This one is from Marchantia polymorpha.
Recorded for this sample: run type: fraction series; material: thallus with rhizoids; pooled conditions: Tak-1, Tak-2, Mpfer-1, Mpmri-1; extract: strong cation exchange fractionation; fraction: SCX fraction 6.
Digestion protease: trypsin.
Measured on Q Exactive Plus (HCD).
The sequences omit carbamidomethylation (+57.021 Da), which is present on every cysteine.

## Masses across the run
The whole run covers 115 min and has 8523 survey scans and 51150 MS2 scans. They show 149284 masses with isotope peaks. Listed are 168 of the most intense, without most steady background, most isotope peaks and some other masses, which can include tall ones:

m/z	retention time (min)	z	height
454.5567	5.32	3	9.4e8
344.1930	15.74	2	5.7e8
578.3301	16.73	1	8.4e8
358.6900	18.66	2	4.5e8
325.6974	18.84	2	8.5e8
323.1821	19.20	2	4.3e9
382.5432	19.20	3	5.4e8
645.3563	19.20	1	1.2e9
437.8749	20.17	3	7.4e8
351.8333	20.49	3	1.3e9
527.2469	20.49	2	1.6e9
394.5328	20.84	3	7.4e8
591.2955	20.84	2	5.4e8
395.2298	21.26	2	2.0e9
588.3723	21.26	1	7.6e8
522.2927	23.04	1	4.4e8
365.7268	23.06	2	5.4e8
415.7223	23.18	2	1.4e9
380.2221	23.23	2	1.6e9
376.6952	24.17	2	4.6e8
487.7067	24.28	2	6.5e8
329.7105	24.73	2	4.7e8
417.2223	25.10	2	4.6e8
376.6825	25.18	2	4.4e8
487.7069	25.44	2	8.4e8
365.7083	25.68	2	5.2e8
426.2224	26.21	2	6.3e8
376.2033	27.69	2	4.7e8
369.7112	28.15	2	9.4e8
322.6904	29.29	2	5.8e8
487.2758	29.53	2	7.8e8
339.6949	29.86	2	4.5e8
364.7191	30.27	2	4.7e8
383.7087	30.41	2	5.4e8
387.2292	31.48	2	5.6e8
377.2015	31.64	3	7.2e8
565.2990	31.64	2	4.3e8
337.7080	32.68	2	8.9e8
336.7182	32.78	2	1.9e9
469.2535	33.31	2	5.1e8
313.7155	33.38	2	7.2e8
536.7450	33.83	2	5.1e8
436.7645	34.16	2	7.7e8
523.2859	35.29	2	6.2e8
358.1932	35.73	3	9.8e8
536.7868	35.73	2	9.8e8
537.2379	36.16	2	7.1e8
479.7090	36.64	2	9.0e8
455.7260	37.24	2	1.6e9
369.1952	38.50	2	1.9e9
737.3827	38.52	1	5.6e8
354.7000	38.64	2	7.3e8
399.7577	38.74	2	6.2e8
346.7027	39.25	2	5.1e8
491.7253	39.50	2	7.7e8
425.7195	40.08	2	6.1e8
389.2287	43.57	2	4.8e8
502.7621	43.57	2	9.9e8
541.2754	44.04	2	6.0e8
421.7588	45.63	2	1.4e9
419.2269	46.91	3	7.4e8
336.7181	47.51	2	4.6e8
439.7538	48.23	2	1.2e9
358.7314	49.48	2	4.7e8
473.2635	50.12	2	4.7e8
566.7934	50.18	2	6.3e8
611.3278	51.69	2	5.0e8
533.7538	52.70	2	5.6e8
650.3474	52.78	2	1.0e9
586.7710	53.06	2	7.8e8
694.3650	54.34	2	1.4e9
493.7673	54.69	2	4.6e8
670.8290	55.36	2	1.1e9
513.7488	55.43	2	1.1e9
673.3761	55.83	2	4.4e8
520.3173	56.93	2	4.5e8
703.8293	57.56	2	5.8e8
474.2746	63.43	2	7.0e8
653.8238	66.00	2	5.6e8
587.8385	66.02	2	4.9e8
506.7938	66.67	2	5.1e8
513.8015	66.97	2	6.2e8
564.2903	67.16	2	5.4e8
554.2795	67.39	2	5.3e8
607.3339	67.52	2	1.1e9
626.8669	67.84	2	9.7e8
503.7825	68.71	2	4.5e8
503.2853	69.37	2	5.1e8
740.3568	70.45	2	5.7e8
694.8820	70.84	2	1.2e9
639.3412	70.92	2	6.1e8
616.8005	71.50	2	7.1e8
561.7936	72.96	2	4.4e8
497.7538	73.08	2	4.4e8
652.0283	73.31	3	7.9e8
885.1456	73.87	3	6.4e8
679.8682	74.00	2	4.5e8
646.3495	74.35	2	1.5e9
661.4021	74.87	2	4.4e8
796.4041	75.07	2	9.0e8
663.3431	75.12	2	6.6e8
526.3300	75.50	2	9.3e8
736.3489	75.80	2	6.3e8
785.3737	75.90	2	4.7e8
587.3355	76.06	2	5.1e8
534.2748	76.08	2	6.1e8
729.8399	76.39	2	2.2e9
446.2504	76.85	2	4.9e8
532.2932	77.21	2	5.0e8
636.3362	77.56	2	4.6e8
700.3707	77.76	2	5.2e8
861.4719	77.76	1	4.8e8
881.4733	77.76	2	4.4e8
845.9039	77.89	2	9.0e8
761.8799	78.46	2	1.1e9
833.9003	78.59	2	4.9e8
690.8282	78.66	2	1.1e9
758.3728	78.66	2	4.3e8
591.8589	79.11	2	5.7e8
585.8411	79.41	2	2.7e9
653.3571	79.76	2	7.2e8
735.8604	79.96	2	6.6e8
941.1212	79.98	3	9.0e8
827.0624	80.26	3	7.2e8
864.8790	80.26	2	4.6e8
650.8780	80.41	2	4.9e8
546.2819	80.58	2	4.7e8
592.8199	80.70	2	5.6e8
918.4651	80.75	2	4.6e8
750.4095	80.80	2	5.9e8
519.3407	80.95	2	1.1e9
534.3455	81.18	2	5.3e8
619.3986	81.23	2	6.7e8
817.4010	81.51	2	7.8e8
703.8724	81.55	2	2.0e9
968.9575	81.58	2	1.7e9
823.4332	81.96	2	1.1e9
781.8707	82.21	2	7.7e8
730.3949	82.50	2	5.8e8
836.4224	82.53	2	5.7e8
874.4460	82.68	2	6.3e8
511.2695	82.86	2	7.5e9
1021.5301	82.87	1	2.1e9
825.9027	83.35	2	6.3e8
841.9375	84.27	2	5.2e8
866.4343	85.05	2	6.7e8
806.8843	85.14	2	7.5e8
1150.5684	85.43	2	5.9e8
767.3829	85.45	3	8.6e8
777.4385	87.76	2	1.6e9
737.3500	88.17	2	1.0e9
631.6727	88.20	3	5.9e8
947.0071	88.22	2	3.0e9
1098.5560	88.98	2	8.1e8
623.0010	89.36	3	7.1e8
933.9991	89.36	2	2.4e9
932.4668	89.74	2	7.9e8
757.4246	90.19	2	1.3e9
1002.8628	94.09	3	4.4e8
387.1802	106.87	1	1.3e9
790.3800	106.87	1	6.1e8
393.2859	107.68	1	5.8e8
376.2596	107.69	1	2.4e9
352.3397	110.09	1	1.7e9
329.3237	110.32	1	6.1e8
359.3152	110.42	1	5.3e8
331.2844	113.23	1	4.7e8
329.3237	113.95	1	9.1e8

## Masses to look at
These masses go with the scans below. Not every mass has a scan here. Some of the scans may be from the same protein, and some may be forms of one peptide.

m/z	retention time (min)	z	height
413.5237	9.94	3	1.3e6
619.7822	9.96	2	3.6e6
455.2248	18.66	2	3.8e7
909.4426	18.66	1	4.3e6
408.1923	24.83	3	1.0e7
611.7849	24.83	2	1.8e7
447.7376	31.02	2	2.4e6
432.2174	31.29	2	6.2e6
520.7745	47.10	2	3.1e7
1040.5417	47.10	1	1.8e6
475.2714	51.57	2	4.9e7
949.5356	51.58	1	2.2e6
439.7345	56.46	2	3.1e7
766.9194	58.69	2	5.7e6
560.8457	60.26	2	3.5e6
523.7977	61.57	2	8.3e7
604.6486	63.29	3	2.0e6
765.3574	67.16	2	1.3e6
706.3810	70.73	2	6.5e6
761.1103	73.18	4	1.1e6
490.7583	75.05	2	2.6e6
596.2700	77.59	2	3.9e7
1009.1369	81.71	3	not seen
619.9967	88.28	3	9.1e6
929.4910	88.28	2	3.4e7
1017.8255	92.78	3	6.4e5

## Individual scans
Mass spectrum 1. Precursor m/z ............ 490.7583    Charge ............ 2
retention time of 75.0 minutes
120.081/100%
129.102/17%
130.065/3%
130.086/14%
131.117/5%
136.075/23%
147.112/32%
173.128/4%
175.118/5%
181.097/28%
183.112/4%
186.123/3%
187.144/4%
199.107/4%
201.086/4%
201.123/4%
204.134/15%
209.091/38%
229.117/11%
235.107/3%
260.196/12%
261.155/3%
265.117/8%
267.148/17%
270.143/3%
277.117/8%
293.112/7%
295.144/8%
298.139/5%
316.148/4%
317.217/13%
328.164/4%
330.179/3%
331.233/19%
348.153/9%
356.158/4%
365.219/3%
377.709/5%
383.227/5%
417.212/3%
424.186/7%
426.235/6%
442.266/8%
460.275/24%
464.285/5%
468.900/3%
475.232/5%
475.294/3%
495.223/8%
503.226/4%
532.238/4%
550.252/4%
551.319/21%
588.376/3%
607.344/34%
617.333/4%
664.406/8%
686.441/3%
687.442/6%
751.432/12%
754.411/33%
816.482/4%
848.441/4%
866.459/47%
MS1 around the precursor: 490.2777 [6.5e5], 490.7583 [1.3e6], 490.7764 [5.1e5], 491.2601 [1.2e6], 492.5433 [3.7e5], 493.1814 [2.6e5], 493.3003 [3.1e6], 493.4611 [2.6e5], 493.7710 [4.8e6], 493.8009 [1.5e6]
Matched peaks: 147.112 [y1 +K], 260.196 [y2 +I], 331.233 [y3 +A], 460.275 [y4 +E], 607.344 [y5 +F], 754.411 [y6 +F], 377.709 [y6^2], 426.235 [y7^2 +P], 129.102 [y1-18], 130.086 [y1-17], 442.266 [y4-18], 209.091 [b2-18], 356.158 [b3-18], 503.226 [b4-18], 199.107 [a2], 201.086 [internal EA], 267.148 [internal FF-28], 277.117 [internal FE], 295.144 [internal FF], 348.153 [internal FEA], 424.186 [internal FFE], 495.223 [internal FFEA], 120.081 [immonium F]
Potential peptides:
- EPFFEAIK: high
Protein: 4-alpha-glucanotransferase (Mp_3g00810, A0AAF6AW12)

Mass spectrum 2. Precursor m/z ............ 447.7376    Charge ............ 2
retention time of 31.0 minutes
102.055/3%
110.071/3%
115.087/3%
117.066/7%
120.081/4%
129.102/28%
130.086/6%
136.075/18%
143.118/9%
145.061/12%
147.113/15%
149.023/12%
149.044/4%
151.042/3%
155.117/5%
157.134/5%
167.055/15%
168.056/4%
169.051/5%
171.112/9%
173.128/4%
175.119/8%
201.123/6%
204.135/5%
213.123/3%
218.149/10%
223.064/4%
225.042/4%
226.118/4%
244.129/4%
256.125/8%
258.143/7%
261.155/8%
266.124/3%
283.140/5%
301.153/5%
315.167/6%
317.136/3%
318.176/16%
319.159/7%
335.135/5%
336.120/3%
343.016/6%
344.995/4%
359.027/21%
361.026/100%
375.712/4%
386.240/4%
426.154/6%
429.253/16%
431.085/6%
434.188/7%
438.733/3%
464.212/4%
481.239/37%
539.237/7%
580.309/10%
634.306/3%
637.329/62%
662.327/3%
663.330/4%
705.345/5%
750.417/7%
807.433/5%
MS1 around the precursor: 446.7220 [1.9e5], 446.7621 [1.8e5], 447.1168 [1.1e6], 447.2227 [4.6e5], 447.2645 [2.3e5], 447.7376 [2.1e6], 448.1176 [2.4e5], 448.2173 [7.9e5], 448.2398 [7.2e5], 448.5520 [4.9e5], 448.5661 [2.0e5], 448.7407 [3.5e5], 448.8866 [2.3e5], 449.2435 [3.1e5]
Matched peaks: 147.113 [y1 +K], 261.155 [y2 +N], 318.176 [y3 +G], 481.239 [y4 +Y], 580.309 [y5 +V], 637.329 [y6 +G], 750.417 [y7 +L], 375.712 [y7^2], 807.433 [y8 +G], 145.061 [b2 +SG], 258.143 [b3 +L], 315.167 [b4 +G], 129.102 [y1-18], 130.086 [y1-17], 244.129 [y2-17], 301.153 [y3-17], 464.212 [y4-17], 117.066 [a2], 438.733 [p-18^2], 335.135 [internal YGN], 136.075 [immonium Y]
Potential peptides:
- SGLGVYGNK: high
Protein: Ribosomal RNA-processing protein 7 C-terminal domain-containing protein (AXG93_509s1250, A0A176WAG6)

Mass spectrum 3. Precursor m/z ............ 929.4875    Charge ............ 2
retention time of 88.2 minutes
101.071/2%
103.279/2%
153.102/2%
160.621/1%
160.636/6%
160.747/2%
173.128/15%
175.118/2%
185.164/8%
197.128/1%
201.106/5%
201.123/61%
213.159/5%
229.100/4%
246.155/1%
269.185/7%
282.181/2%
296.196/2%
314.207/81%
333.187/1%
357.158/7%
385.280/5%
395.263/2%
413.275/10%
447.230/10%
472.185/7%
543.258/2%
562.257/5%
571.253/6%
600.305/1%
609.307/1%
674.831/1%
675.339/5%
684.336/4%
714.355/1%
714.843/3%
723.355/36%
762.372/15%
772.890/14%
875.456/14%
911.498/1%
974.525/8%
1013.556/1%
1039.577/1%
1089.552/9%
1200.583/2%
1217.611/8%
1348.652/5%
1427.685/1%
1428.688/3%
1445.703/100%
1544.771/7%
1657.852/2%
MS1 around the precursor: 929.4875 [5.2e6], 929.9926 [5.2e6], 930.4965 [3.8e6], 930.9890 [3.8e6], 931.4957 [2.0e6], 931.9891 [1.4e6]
Matched peaks: 175.118 [y1 +R], 246.155 [y2 +A], 333.187 [y3 +S], 447.230 [y4 +N], 562.257 [y5 +D], 675.339 [y6 +L], 762.372 [y7 +S], 875.456 [y8 +L], 974.525 [y9 +V], 1089.552 [y10 +D], 1217.611 [y11 +Q], 609.307 [y11^2], 1348.652 [y12 +M], 674.831 [y12^2], 1445.703 [y13 +P], 723.355 [y13^2], 1544.771 [y14 +V], 772.890 [y14^2], 1657.852 [y15 +I], 201.123 [b2 +TV], 314.207 [b3 +I], 413.275 [b4 +V], 1200.583 [y11-17], 600.305 [y11-18^2], 1427.685 [y13-18], 1428.688 [y13-17], 714.355 [y13-18^2], 714.843 [y13-17^2], 296.196 [b3-18], 395.263 [b4-18], 173.128 [a2], 385.280 [a4], 185.164 [internal VI-28], 197.128 [internal VP], 201.106 [internal PM-28], 213.159 [internal VI], 229.100 [internal PM], 357.158 [internal PMQ], 472.185 [internal PMQD], 571.253 [internal PMQDV], 684.336 [internal PMQDVL], 101.071 [immonium Q]
Potential peptides:
- TVIVPMQDVLSLDNSAR: high
Protein: 4-alpha-glucanotransferase (Mp_3g00810, A0AAF6AW12)

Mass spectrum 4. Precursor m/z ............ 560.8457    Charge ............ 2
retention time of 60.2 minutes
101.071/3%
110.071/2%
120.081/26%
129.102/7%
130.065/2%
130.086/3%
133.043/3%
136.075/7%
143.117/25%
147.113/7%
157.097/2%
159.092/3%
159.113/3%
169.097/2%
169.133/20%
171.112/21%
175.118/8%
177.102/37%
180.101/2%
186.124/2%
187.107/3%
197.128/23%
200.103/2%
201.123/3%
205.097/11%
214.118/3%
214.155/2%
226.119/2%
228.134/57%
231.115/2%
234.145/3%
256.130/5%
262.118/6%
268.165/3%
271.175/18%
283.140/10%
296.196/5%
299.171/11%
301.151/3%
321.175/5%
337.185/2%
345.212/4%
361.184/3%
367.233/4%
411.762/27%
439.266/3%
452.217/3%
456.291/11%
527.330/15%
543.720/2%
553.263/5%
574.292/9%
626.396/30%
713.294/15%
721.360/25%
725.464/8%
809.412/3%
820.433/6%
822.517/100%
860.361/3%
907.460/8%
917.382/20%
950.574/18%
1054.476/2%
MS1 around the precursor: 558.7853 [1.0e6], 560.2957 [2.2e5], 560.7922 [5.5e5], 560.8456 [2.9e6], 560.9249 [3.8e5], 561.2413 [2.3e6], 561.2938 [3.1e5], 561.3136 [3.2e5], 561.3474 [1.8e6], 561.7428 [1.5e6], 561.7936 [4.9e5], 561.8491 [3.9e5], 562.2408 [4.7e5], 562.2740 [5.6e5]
Matched peaks: 175.118 [y1 +R], 456.291 [y4 +PIA], 527.330 [y5 +A], 626.396 [y6 +V], 725.464 [y7 +V], 822.517 [y8 +P], 411.762 [y8^2], 950.574 [y10 +GA], 171.112 [b2 +AV], 228.134 [b3 +G], 299.171 [b4 +A], 439.266 [y4-17], 143.117 [a2], 271.175 [a4], 129.102 [internal VG-28], 157.097 [internal VG], 169.097 [internal AP], 169.133 [internal PV-28], 197.128 [internal PV], 226.119 [internal GAP], 268.165 [internal APV], 296.196 [internal PVV], 367.233 [internal APVV]
Potential peptides:
- AVGAPVVAPIAR: high
Protein: 4-alpha-glucanotransferase (Mp_3g00810, A0AAF6AW12)

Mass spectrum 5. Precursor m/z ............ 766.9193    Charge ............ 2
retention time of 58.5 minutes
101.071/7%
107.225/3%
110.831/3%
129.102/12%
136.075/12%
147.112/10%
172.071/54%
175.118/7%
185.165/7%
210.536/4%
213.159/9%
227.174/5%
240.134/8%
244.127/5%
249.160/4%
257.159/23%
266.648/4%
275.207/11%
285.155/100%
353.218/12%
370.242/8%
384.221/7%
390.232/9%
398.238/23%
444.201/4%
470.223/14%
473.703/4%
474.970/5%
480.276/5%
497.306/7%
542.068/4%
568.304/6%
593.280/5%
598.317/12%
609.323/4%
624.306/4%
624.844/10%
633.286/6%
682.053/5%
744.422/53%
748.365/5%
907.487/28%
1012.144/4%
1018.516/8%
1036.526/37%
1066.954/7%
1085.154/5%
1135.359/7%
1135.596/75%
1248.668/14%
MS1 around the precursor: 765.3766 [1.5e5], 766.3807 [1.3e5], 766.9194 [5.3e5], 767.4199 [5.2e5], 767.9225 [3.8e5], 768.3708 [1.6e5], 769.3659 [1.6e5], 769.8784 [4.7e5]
Matched peaks: 147.112 [y1 +K], 275.207 [y2 +K], 390.232 [y3 +D], 744.422 [y7], 907.487 [y8 +Y], 1036.526 [y9 +E], 1135.596 [y10 +V], 568.304 [y10^2], 1248.668 [y11 +I], 624.844 [y11^2], 172.071 [b2 +GN], 285.155 [b3 +L], 398.238 [b4 +I], 497.306 [b5 +V], 129.102 [y1-18], 1018.516 [y9-18], 480.276 [b5-17], 609.323 [b6-17], 257.159 [a3], 370.242 [a4], 185.165 [internal IV-28], 213.159 [internal IV], 227.174 [internal LI], 244.127 [internal DK], 470.223 [internal PGTVD], 598.317 [internal PGTVDK], 136.075 [immonium Y]
Potential peptides:
- GNLIVEYPGTVDKK: high
Protein: Acetylornithine deacetylase (AXG93_3017s1080, A0A176WGG1)

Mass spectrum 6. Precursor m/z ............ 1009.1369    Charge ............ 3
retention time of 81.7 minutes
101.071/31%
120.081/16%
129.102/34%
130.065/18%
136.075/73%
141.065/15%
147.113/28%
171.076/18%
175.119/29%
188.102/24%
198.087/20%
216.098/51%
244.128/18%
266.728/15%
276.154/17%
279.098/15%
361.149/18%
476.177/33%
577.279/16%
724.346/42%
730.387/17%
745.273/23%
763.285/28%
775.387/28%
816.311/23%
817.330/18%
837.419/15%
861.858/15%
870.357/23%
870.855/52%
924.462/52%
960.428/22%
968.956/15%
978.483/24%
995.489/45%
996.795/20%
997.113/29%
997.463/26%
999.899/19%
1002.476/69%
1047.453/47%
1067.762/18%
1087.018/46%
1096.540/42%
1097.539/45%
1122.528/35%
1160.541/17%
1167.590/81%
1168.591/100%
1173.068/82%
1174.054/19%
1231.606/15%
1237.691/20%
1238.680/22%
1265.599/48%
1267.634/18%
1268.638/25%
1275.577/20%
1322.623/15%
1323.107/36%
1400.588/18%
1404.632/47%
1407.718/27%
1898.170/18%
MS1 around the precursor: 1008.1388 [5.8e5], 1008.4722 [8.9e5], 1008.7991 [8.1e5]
Matched peaks: none
Potential peptides: unidentified

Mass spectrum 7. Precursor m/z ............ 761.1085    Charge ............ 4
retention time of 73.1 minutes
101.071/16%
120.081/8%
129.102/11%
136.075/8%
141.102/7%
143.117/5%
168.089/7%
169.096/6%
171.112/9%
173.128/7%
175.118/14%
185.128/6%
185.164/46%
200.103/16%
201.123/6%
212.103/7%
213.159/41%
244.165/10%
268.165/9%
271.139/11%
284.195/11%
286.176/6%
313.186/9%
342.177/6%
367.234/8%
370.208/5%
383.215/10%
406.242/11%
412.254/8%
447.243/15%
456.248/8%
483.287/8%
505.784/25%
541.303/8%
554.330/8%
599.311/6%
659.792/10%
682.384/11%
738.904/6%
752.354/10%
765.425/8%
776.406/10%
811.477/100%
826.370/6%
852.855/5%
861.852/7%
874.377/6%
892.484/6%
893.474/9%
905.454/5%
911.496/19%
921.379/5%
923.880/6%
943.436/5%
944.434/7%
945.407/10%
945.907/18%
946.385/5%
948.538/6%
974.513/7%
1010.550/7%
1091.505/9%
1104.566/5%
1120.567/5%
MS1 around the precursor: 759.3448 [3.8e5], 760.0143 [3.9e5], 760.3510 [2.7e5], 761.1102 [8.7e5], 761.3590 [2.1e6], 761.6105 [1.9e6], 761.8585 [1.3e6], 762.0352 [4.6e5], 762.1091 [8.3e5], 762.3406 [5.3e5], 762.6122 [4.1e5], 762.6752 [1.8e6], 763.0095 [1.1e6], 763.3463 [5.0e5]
Matched peaks: none
Potential peptides: none found

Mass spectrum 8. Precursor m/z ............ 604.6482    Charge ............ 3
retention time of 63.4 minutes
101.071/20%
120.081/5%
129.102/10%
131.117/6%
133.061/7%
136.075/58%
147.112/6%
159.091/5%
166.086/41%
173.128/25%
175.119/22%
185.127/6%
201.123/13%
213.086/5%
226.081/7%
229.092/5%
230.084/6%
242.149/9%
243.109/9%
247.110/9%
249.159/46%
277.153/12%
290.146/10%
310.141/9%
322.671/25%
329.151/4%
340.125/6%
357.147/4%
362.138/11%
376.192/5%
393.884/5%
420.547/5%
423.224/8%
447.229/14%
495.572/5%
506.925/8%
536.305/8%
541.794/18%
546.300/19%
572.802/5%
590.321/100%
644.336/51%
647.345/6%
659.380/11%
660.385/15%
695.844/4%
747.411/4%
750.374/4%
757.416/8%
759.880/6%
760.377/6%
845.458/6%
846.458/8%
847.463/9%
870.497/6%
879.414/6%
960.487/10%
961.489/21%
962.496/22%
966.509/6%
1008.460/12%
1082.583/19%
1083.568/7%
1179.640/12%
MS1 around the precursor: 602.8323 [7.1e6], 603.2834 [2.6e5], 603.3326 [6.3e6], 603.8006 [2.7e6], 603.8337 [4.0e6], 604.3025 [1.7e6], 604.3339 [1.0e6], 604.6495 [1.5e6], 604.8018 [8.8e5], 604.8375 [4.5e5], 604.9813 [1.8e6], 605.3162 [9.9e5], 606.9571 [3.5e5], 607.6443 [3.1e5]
Matched peaks: 175.119 [y1 +R], 290.146 [y2 +D], 644.336 [y5 +PKE], 322.671 [y5^2], 757.416 [y6 +I], 870.497 [y7 +L], 1082.583 [y9 +PD], 541.794 [y9^2], 1179.640 [y10 +P], 590.321 [y10^2], 647.345 [y11^2 +N], 277.153 [b2 +YL], 695.844 [y12-17^2], 759.880 [y13-17^2], 249.159 [a2], 213.086 [internal PD], 229.092 [internal NN], 242.149 [internal LQ], 243.109 [internal QN], 310.141 [internal PPD], 423.224 [internal PPDL], 536.305 [internal PPDLI], 101.071 [immonium Q], 136.075 [immonium Y], 760.377 [y13-17^2 13C]
Potential peptides:
- YLQNNPPDLIPKEDR: high
Protein: Acetylornithine deacetylase (AXG93_3017s1080, A0A176WGG1)

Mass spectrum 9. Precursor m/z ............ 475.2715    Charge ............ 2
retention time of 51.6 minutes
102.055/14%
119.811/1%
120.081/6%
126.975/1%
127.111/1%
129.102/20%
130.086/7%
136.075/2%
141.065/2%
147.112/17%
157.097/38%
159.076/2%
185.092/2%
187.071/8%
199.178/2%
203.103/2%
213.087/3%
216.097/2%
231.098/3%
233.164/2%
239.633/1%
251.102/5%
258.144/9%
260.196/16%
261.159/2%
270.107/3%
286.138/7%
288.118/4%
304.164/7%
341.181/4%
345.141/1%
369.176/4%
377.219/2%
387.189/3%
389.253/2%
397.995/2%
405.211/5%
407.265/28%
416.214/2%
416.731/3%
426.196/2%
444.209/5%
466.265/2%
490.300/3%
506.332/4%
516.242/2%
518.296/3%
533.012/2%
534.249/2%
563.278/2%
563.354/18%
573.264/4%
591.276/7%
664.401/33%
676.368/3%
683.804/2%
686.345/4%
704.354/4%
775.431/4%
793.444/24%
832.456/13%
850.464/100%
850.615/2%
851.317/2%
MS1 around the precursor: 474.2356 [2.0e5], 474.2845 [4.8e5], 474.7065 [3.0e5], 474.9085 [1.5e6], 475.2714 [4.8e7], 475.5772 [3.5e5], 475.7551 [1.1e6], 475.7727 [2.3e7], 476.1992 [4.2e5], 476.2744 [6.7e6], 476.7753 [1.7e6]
Matched peaks: 147.112 [y1 +K], 260.196 [y2 +I], 407.265 [y3 +F], 506.332 [y4 +V], 563.354 [y5 +G], 664.401 [y6 +T], 793.444 [y7 +E], 850.464 [y8 +G], 157.097 [b2 +VG], 286.138 [b3 +E], 387.189 [b4 +T], 444.209 [b5 +G], 130.086 [y1-17], 389.253 [y3-18], 775.431 [y7-18], 832.456 [y8-18], 416.731 [y8-18^2], 369.176 [b4-18], 426.196 [b5-18], 129.102 [a2], 258.144 [a3], 416.214 [a5], 466.265 [p-18^2], 141.065 [internal TG-18], 159.076 [internal TG], 187.071 [internal GE], 203.103 [internal ET-28], 213.087 [internal ET-18], 231.098 [internal ET], 233.164 [internal FI-28], 261.159 [internal FI], 270.107 [internal GET-18], 288.118 [internal GET], 304.164 [internal GVF], 345.141 [internal GETG], 405.211 [internal TGVF], 102.055 [immonium E], 120.081 [immonium F]
Potential peptides:
- VGETGVFIK: high
Protein: 4-alpha-glucanotransferase (Mp_3g00810, A0AAF6AW12)

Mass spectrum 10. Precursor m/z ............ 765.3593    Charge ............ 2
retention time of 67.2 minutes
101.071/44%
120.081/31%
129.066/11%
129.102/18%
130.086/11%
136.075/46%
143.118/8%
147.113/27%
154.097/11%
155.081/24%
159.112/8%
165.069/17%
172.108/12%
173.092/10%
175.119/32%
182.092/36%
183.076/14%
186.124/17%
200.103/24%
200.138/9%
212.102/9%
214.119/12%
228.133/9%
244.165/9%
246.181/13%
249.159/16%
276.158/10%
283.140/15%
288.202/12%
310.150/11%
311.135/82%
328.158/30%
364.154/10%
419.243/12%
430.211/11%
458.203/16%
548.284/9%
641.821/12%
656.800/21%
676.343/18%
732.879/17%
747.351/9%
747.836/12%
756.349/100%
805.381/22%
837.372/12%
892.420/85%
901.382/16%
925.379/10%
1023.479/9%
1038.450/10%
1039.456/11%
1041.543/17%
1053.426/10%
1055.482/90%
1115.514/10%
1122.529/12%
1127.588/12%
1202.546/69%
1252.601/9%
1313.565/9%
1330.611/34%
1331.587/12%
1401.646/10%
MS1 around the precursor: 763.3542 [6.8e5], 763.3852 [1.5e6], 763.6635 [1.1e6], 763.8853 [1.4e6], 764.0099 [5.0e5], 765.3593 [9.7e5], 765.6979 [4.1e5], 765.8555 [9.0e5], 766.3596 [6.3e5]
Matched peaks: 175.119 [y1 +R], 288.202 [y2 +L], 419.243 [y3 +M], 548.284 [y4 +E], 676.343 [y5 +Q], 805.381 [y6 +E], 892.420 [y7 +S], 1055.482 [y8 +Y], 1202.546 [y9 +F], 1330.611 [y10 +Q], 1401.646 [y11 +A], 200.103 [b2 +QA], 328.158 [b3 +Q], 1038.450 [y8-17], 656.800 [y10-18^2], 182.092 [b2-18], 183.076 [b2-17], 310.150 [b3-18], 311.135 [b3-17], 458.203 [b4-17], 101.071 [a1], 172.108 [a2], 756.349 [p-18^2], 120.081 [immonium F], 136.075 [immonium Y], 1039.456 [y8-17 13C]
Potential peptides:
- QAQFYSEQEMLR: high
Protein: ABC transporter domain-containing protein (Mp_1g02590, A0AAF6AKS3)

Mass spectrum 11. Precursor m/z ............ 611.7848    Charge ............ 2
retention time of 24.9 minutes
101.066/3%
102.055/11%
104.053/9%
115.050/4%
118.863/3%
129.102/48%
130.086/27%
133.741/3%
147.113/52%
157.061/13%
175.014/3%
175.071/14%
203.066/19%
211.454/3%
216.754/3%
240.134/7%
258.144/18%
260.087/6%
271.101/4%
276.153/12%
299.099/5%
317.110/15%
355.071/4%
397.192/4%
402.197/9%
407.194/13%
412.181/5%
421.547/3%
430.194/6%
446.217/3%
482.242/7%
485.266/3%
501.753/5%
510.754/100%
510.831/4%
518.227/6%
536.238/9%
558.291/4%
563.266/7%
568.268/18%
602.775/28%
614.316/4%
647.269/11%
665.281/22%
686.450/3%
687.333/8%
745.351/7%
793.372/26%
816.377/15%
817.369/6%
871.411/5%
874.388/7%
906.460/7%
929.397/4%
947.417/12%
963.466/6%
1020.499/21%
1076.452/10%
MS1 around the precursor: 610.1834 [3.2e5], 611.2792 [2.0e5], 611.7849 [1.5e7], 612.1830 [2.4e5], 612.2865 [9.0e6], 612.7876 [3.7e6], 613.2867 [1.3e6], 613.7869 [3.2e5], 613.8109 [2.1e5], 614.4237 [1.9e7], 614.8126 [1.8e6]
Matched peaks: 147.113 [y1 +K], 276.153 [y2 +E], 407.194 [y3 +M], 536.238 [y4 +E], 665.281 [y5 +E], 793.372 [y6 +K], 397.192 [y6^2], 906.460 [y7 +L], 963.466 [y8 +G], 482.242 [y8^2], 1020.499 [y9 +G], 510.754 [y9^2], 568.268 [y10^2 +D], 203.066 [b2 +SD], 260.087 [b3 +G], 317.110 [b4 +G], 430.194 [b5 +L], 558.291 [b6 +K], 687.333 [b7 +E], 816.377 [b8 +E], 947.417 [b9 +M], 1076.452 [b10 +E], 129.102 [y1-18], 130.086 [y1-17], 258.144 [y2-18], 518.227 [y4-18], 647.269 [y5-18], 501.753 [y9-18^2], 299.099 [b4-18], 412.181 [b5-18], 929.397 [b9-18], 175.071 [a2], 402.197 [a5], 602.775 [p-18^2], 115.050 [internal GG], 102.055 [immonium E], 104.053 [immonium M]
Potential peptides:
- SDGGLKEEMEK: high
Protein: 4-alpha-glucanotransferase (Mp_3g00810, A0AAF6AW12)

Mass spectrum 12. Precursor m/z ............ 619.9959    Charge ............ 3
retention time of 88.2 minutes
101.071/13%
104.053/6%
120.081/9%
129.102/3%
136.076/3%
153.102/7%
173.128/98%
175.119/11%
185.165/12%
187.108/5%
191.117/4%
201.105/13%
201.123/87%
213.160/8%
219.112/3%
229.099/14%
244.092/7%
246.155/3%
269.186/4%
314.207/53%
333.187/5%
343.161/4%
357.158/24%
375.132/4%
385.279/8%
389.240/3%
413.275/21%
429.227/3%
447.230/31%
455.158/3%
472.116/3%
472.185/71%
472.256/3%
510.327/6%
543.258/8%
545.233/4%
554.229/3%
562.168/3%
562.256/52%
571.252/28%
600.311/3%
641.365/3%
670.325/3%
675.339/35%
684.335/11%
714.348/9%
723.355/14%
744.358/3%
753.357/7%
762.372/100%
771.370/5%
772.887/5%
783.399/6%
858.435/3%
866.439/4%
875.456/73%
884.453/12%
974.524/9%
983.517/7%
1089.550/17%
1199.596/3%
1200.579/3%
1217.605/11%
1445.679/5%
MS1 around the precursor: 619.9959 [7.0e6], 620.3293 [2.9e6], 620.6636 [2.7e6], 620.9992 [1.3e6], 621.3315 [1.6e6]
Same neutral mass as scan 3, at another charge and at about the same time. Recurring here: that scan's y6, y7, y8, y9, y10, y11, y13^2 and y14^2.
Matched peaks: 175.119 [y1 +R], 246.155 [y2 +A], 333.187 [y3 +S], 447.230 [y4 +N], 562.256 [y5 +D], 675.339 [y6 +L], 762.372 [y7 +S], 875.456 [y8 +L], 974.524 [y9 +V], 1089.550 [y10 +D], 1217.605 [y11 +Q], 723.355 [y13^2 +PM], 772.887 [y14^2 +V], 201.123 [b2 +TV], 314.207 [b3 +I], 413.275 [b4 +V], 510.327 [b5 +P], 641.365 [b6 +M], 884.453 [b8 +QD], 983.517 [b9 +V], 545.233 [y5-17], 744.358 [y7-18], 858.435 [y8-17], 1199.596 [y11-18], 1200.579 [y11-17], 714.348 [y13-18^2], 866.439 [b8-18], 173.128 [a2], 385.279 [a4], 185.165 [internal VI-28], 201.105 [internal PM-28], 213.160 [internal VI], 229.099 [internal PM], 244.092 [internal QD], 343.161 [internal QDV], 357.158 [internal PMQ], 375.132 [internal MQD], 472.185 [internal PMQD], 571.252 [internal PMQDV], 684.335 [internal PMQDVL], 101.071 [immonium Q], 104.053 [immonium M]
Potential peptides:
- TVIVPMQDVLSLDNSAR: high
Protein: 4-alpha-glucanotransferase (Mp_3g00810, A0AAF6AW12)

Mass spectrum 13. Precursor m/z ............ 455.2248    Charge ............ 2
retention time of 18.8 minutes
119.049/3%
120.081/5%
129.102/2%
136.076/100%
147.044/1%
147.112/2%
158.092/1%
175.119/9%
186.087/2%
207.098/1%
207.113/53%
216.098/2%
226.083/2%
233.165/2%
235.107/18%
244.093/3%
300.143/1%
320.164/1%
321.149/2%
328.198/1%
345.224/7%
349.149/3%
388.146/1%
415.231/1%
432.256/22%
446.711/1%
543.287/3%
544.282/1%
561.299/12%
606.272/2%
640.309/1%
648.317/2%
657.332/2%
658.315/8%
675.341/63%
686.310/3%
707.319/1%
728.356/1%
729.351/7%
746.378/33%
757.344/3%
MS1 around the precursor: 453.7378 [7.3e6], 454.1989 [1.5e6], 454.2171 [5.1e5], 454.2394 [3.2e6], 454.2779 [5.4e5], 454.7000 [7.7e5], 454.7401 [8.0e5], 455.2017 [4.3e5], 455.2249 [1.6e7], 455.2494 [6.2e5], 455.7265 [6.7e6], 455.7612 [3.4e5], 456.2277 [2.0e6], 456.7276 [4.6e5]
Matched peaks: 175.119 [y1 +R], 345.224 [y3 +GI], 432.256 [y4 +S], 561.299 [y5 +E], 675.341 [y6 +N], 746.378 [y7 +A], 235.107 [b2 +YA], 349.149 [b3 +N], 158.092 [y1-17], 328.198 [y3-17], 415.231 [y4-17], 543.287 [y5-18], 657.332 [y6-18], 658.315 [y6-17], 729.351 [y7-17], 207.113 [a2], 446.711 [p-17^2], 186.087 [internal AN], 216.098 [internal NE-28], 226.083 [internal NE-18], 244.093 [internal NE], 388.146 [internal NESG], 136.076 [immonium Y]
Potential peptides:
- YANESGIR: high
Protein: 4-alpha-glucanotransferase (Mp_3g00810, A0AAF6AW12)

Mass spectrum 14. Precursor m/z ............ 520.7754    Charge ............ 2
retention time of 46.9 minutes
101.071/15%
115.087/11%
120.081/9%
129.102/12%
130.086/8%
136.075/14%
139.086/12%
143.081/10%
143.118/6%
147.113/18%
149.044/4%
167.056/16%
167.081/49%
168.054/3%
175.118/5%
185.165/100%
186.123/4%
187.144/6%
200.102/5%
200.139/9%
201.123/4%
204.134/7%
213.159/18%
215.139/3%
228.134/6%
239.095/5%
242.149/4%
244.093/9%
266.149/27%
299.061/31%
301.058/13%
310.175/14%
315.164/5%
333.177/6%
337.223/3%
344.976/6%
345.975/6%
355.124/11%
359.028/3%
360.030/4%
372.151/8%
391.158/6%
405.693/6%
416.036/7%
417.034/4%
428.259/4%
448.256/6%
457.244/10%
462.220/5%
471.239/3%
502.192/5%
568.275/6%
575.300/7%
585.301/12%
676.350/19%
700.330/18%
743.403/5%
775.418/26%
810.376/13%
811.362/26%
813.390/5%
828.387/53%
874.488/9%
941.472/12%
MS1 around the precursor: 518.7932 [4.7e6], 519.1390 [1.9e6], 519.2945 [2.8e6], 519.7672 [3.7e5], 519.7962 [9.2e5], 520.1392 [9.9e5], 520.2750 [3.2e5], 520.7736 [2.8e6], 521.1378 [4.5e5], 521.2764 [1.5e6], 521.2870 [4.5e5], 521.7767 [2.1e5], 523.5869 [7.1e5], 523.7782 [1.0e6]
Matched peaks: 147.113 [y1 +K], 310.175 [y2 +Y], 457.244 [y3 +F], 585.301 [y4 +Q], 700.330 [y5 +D], 828.387 [y6 +Q], 941.472 [y7 +I], 471.239 [y7^2], 213.159 [b2 +VI], 129.102 [y1-18], 130.086 [y1-17], 568.275 [y4-17], 810.376 [y6-18], 811.362 [y6-17], 405.693 [y6-18^2], 185.165 [a2], 242.149 [internal IQ], 244.093 [internal QD], 372.151 [internal QDQ], 391.158 [internal DQF], 101.071 [immonium Q], 120.081 [immonium F], 136.075 [immonium Y]
Potential peptides:
- VIQDQFYK: high
Protein: Acetylornithine deacetylase (AXG93_3017s1080, A0A176WGG1)

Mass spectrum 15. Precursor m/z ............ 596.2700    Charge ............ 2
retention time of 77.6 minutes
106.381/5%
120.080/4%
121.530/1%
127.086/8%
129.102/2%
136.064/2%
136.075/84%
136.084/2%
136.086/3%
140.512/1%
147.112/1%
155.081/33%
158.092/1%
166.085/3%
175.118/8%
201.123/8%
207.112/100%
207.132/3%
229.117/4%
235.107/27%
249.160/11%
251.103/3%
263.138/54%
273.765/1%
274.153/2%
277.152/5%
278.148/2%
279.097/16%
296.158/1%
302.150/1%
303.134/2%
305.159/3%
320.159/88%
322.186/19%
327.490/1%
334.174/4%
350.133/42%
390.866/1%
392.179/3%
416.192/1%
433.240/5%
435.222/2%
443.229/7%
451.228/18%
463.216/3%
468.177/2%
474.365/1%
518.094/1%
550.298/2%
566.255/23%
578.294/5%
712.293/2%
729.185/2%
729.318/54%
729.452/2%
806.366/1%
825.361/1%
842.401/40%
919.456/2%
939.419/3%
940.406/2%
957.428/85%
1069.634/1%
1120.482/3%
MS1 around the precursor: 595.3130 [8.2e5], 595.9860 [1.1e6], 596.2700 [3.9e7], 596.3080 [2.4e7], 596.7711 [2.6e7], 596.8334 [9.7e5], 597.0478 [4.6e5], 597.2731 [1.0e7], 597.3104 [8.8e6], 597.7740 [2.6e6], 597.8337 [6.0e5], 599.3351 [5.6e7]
Matched peaks: 175.118 [y1 +R], 322.186 [y2 +F], 451.228 [y3 +E], 566.255 [y4 +D], 729.318 [y5 +Y], 842.401 [y6 +L], 957.428 [y7 +D], 1120.482 [y8 +Y], 235.107 [b2 +AY], 350.133 [b3 +D], 463.216 [b4 +L], 158.092 [y1-17], 305.159 [y2-17], 712.293 [y5-17], 939.419 [y7-18], 940.406 [y7-17], 207.112 [a2], 435.222 [a4], 201.123 [internal DL-28], 229.117 [internal DL], 249.160 [internal LY-28], 251.103 [internal YD-28], 277.152 [internal LY], 279.097 [internal YD], 392.179 [internal YDL], 120.080 [immonium F], 136.075 [immonium Y]
Potential peptides:
- AYDLYDEFR: high
Protein: 4-alpha-glucanotransferase (Mp_3g00810, A0AAF6AW12)

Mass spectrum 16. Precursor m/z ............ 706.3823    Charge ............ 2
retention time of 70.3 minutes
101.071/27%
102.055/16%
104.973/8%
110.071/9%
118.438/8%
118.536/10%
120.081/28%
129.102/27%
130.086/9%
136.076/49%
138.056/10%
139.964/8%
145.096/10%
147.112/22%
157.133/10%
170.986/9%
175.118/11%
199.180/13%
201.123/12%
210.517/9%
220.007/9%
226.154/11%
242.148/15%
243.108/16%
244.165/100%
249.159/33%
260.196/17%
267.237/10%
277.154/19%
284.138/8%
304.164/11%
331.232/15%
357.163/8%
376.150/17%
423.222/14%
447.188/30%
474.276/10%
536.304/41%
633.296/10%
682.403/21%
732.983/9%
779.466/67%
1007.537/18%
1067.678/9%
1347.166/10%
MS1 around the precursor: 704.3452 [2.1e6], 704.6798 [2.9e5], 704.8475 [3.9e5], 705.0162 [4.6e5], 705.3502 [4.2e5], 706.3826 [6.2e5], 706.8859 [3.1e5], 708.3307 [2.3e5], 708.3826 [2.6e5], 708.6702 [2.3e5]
Compared with scan 8, the neutral mass is about 400.17 Da lighter. The peaks in common include scan 8's b2. Shifted by that mass: that scan's y5 to 244.165 (y2 here), y9 to 682.403 (y6 here), y10 to 779.466 (y7 here).
Matched peaks: 147.112 [y1 +K], 244.165 [y2 +P], 682.403 [y6], 779.466 [y7 +P], 1007.537 [y9 +NN], 277.154 [b2 +YL], 633.296 [b5 +QNN], 129.102 [y1-18], 130.086 [y1-17], 226.154 [y2-18], 249.159 [a2], 242.148 [internal LQ], 243.108 [internal QN], 423.222 [internal PPDL], 536.304 [internal PPDLI], 101.071 [immonium Q], 136.076 [immonium Y]
Potential peptides:
- YLQNNPPDLIPK: high
Protein: Acetylornithine deacetylase (AXG93_3017s1080, A0A176WGG1)

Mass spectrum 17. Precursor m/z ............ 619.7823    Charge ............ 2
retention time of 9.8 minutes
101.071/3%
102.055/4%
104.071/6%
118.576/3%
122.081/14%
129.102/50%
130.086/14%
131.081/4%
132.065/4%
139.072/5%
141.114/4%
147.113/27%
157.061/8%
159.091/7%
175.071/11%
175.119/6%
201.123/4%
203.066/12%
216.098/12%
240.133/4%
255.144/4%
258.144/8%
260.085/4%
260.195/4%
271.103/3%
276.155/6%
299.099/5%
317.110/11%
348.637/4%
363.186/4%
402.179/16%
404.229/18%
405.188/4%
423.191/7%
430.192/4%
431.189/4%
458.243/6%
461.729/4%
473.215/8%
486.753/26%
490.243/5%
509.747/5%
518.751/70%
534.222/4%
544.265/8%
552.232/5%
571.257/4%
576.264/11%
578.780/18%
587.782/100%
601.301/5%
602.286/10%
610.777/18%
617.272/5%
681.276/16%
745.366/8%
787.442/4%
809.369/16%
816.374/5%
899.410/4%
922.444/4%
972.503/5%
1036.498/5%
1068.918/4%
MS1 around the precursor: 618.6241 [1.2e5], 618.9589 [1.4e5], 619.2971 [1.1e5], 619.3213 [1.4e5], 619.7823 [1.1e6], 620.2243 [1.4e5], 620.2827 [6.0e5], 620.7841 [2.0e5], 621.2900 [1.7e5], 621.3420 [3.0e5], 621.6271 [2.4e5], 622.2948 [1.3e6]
Relative to scan 11, this peptide measures about 15.99 Da heavier. The peaks in common include scan 11's b2, b3, b4, b5, b8, y1 and y2. Shifted by that mass, divided by the ion's charge: that scan's y3 to 423.191, y4 to 552.232, y5 to 681.276, y6 to 809.369, y6^2 to 405.188.
Matched peaks: 147.113 [y1 +K], 276.155 [y2 +E], 423.191 [y3 +M[+15.9949]], 552.232 [y4 +E], 681.276 [y5 +E], 809.369 [y6 +K], 405.188 [y6^2], 922.444 [y7 +L], 461.729 [y7^2], 490.243 [y8^2 +G], 1036.498 [y9 +G], 518.751 [y9^2], 576.264 [y10^2 +D], 203.066 [b2 +SD], 260.085 [b3 +G], 317.110 [b4 +G], 430.192 [b5 +L], 816.374 [b8 +KEE], 129.102 [y1-18], 130.086 [y1-17], 258.144 [y2-18], 534.222 [y4-18], 745.366 [y6-64], 458.243 [y8-64^2], 972.503 [y9-64], 486.753 [y9-64^2], 509.747 [y9-18^2], 544.265 [y10-64^2], 299.099 [b4-18], 899.410 [b9-64], 175.071 [a2], 587.782 [p-64^2], 610.777 [p-18^2], 102.055 [immonium E]
Potential peptides:
- SDGGLKEEM[+15.9949]EK: high
Protein: 4-alpha-glucanotransferase (Mp_3g00810, A0AAF6AW12)

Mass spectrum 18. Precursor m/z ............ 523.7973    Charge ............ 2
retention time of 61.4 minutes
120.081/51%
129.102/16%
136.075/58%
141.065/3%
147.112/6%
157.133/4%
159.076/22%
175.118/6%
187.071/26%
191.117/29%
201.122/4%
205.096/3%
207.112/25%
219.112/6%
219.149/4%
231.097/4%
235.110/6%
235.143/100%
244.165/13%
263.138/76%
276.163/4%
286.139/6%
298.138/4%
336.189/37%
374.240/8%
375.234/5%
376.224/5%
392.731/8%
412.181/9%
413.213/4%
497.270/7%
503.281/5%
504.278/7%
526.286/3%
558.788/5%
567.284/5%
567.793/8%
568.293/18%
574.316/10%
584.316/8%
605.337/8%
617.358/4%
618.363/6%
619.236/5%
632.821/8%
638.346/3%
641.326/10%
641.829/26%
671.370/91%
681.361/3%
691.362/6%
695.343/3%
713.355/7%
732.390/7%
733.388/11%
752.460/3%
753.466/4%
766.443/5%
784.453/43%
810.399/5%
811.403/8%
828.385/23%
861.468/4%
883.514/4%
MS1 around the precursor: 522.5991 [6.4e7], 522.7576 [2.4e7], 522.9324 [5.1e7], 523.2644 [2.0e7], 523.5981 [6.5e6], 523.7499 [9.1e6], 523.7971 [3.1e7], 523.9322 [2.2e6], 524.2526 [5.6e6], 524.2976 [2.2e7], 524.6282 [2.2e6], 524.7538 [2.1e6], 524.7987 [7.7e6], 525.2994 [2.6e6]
Matched peaks: 147.112 [y1 +K], 374.240 [y3 +NL], 503.281 [y4 +E], 574.316 [y5 +A], 671.370 [y6 +P], 336.189 [y6^2], 784.453 [y7 +L], 392.731 [y7^2], 883.514 [y8 +V], 263.138 [b2 +YV], 376.224 [b3 +L], 129.102 [y1-18], 766.443 [y7-18], 235.143 [a2], 298.138 [internal PAE], 412.181 [internal PAEN], 136.075 [immonium Y]
Potential peptides:
- YVLPAENLK: high
Protein: Acetylornithine deacetylase (AXG93_3017s1080, A0A176WGG1)
Likely co-fragmented peptide: DAVFGTDKDIEVTR (3+, m/z 522.60): 175.118 [y1], 187.071 [b2], 276.163 [y2], 286.139 [b3], 375.234 [y3], 504.278 [y4], 617.358 [y5], 732.390 [y6]

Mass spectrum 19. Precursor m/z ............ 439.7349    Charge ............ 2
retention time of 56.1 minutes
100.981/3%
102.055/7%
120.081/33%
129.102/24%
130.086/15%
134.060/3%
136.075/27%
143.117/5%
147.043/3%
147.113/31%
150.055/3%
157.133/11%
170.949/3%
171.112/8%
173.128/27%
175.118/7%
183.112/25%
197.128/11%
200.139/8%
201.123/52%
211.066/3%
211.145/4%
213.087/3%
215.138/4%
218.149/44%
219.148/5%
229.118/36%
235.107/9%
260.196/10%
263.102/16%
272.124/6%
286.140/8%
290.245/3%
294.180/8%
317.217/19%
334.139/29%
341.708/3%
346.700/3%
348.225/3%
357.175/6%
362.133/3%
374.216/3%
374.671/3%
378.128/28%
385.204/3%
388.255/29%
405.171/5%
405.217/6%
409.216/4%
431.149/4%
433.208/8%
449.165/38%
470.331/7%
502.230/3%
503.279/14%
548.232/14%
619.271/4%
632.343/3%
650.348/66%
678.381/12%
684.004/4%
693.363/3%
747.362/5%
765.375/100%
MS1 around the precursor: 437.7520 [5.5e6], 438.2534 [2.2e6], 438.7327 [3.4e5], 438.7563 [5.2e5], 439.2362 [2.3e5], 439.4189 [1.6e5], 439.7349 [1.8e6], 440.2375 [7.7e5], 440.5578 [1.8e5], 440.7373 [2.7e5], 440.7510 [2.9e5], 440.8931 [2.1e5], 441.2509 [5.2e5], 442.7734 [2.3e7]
Matched peaks: 147.113 [y1 +K], 218.149 [y2 +A], 317.217 [y3 +V], 388.255 [y4 +A], 503.279 [y5 +D], 650.348 [y6 +F], 765.375 [y7 +D], 229.118 [b2 +ID], 129.102 [y1-18], 130.086 [y1-17], 200.139 [y2-18], 632.343 [y6-18], 747.362 [y7-18], 201.123 [a2], 143.117 [internal AV-28], 171.112 [internal AV], 235.107 [internal DF-28], 263.102 [internal DF], 286.140 [internal DAV], 334.139 [internal FDA], 357.175 [internal DAVA], 378.128 [internal DFD], 433.208 [internal FDAV], 449.165 [internal DFDA], 120.081 [immonium F]
Potential peptides:
- IDFDAVAK: high
Protein: 4-alpha-glucanotransferase (Mp_3g00810, A0AAF6AW12)

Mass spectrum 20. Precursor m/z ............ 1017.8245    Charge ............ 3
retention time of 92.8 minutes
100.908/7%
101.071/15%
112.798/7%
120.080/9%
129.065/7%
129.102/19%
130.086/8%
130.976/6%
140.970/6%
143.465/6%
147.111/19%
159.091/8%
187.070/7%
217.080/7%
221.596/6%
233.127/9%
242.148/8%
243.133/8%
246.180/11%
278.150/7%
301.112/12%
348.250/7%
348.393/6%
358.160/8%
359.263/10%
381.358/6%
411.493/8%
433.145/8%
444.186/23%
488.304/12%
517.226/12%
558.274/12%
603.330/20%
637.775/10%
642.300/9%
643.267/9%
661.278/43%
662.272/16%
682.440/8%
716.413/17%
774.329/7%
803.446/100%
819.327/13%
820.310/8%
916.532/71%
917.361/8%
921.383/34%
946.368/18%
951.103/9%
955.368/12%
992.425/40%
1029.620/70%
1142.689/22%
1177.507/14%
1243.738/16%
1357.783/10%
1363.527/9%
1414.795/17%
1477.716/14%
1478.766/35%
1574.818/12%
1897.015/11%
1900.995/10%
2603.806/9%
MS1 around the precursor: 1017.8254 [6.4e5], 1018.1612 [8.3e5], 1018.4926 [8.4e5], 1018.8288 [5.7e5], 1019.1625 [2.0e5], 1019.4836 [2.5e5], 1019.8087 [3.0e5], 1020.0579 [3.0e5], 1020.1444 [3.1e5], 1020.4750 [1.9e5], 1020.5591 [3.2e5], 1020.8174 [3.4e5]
Matched peaks: 147.111 [y1 +K], 246.180 [y2 +V], 359.263 [y3 +L], 488.304 [y4 +E], 603.330 [y5 +D], 716.413 [y6 +L], 803.446 [y7 +S], 916.532 [y8 +I], 1029.620 [y9 +L], 1142.689 [y10 +L], 1243.738 [y11 +T], 1357.783 [y12 +N], 1414.795 [y13 +G], 1574.818 [y14 +C], 517.226 [b5], 661.278 [b7 +GS], 921.383 [b9 +PY], 992.425 [b10 +A], 1177.507 [b12 +GQ], 819.327 [b16^2], 955.368 [b19^2 +GNT], 129.102 [y1-18], 130.086 [y1-17], 643.267 [b7-18], 637.775 [b13-18^2], 946.368 [b19-18^2], 129.065 [internal AG], 187.070 [internal GE], 243.133 [internal EL], 301.112 [internal GQD], 358.160 [internal LDE], 433.145 [internal CGNT], 101.071 [immonium Q]
Potential peptides:
- KSGEDGSPYAGQDANCGNTLLISLDELVK: high
Protein: 4-alpha-glucanotransferase (Mp_3g00810, A0AAF6AW12)

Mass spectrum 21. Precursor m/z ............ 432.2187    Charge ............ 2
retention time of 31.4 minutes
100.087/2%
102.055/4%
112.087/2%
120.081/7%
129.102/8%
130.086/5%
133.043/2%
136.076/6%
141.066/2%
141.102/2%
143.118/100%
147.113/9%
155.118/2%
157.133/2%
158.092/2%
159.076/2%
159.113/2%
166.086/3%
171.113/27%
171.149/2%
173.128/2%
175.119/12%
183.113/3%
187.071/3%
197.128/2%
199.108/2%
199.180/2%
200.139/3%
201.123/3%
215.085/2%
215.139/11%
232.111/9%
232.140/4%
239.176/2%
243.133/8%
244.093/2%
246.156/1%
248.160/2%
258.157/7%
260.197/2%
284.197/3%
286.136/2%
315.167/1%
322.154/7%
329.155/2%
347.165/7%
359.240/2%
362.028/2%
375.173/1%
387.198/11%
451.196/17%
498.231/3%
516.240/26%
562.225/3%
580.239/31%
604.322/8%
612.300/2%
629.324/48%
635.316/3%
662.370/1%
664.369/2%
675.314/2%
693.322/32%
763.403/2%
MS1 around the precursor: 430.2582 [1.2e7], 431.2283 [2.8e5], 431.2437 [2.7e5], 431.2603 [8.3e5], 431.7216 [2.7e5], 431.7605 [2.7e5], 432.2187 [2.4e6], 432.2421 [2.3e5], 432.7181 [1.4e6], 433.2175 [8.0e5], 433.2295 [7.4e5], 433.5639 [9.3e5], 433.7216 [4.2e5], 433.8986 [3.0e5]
Matched peaks: 175.119 [y1 +R], 322.154 [y2 +M[+15.9949]], 451.196 [y3 +E], 580.239 [y4 +E], 693.322 [y5 +L], 347.165 [y5^2], 171.113 [b2 +GI], 284.197 [b3 +L], 158.092 [y1-17], 258.157 [y2-64], 387.198 [y3-64], 516.240 [y4-64], 562.225 [y4-18], 629.324 [y5-64], 675.314 [y5-18], 315.167 [y5-64^2], 143.118 [a2], 215.139 [internal LE-28], 243.133 [internal LE], 102.055 [immonium E], 112.087 [immonium R-17]
Potential peptides:
- GILEEM[+15.9949]R: medium
Protein: Acetylornithine deacetylase (AXG93_3017s1080, A0A176WGG1), if the peptide is right

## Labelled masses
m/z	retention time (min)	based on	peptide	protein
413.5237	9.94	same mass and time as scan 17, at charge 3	SDGGLKEEM[+15.9949]EK	4-alpha-glucanotransferase (A0AAF6AW12)
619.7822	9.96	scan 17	SDGGLKEEM[+15.9949]EK	4-alpha-glucanotransferase (A0AAF6AW12)
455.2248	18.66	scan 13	YANESGIR	4-alpha-glucanotransferase (A0AAF6AW12)
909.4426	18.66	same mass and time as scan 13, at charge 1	YANESGIR	4-alpha-glucanotransferase (A0AAF6AW12)
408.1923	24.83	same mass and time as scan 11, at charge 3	SDGGLKEEMEK	4-alpha-glucanotransferase (A0AAF6AW12)
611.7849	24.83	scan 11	SDGGLKEEMEK	4-alpha-glucanotransferase (A0AAF6AW12)
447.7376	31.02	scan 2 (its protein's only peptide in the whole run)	SGLGVYGNK	Ribosomal RNA-processing protein 7 C-terminal domain-containing protein (A0A176WAG6) (rests on one peptide)
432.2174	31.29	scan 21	GILEEM[+15.9949]R (uncertain)	Acetylornithine deacetylase (A0A176WGG1), if the peptide is right
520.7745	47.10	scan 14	VIQDQFYK	Acetylornithine deacetylase (A0A176WGG1)
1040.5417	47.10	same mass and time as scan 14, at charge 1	VIQDQFYK	Acetylornithine deacetylase (A0A176WGG1)
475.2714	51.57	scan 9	VGETGVFIK	4-alpha-glucanotransferase (A0AAF6AW12)
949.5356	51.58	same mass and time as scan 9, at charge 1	VGETGVFIK	4-alpha-glucanotransferase (A0AAF6AW12)
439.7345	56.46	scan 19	IDFDAVAK	4-alpha-glucanotransferase (A0AAF6AW12)
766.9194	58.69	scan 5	GNLIVEYPGTVDKK	Acetylornithine deacetylase (A0A176WGG1)
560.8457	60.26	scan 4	AVGAPVVAPIAR	4-alpha-glucanotransferase (A0AAF6AW12)
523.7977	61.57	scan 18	YVLPAENLK	Acetylornithine deacetylase (A0A176WGG1)
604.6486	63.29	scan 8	YLQNNPPDLIPKEDR	Acetylornithine deacetylase (A0A176WGG1)
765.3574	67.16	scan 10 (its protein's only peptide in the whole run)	QAQFYSEQEMLR	ABC transporter domain-containing protein (A0AAF6AKS3) (rests on one peptide)
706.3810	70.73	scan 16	YLQNNPPDLIPK	Acetylornithine deacetylase (A0A176WGG1)
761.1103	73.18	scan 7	unlabelled	-
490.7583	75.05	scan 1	EPFFEAIK	4-alpha-glucanotransferase (A0AAF6AW12)
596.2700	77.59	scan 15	AYDLYDEFR	4-alpha-glucanotransferase (A0AAF6AW12)
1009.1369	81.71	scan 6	unlabelled	-
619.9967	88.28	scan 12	TVIVPMQDVLSLDNSAR	4-alpha-glucanotransferase (A0AAF6AW12)
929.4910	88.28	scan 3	TVIVPMQDVLSLDNSAR	4-alpha-glucanotransferase (A0AAF6AW12)
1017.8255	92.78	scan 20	KSGEDGSPYAGQDANCGNTLLISLDELVK	4-alpha-glucanotransferase (A0AAF6AW12)

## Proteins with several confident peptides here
- Scans 1, 3, 4, 9, 11, 12, 13, 15, 17, 19 and 20: 9 peptides of 4-alpha-glucanotransferase (Mp_3g00810, A0AAF6AW12). These scans cover residues 66-77, 150-178, 196-203, 219-229, 304-311, 386-394, 425-432, 542-558 and 573-581 of its 607 residues.
- Scans 5, 8, 14, 16 and 18: 5 peptides of Acetylornithine deacetylase (AXG93_3017s1080, A0A176WGG1). These scans cover residues 27-41, 73-86, 237-244 and 326-334 of its 433 residues. Scan 21 may belong here too.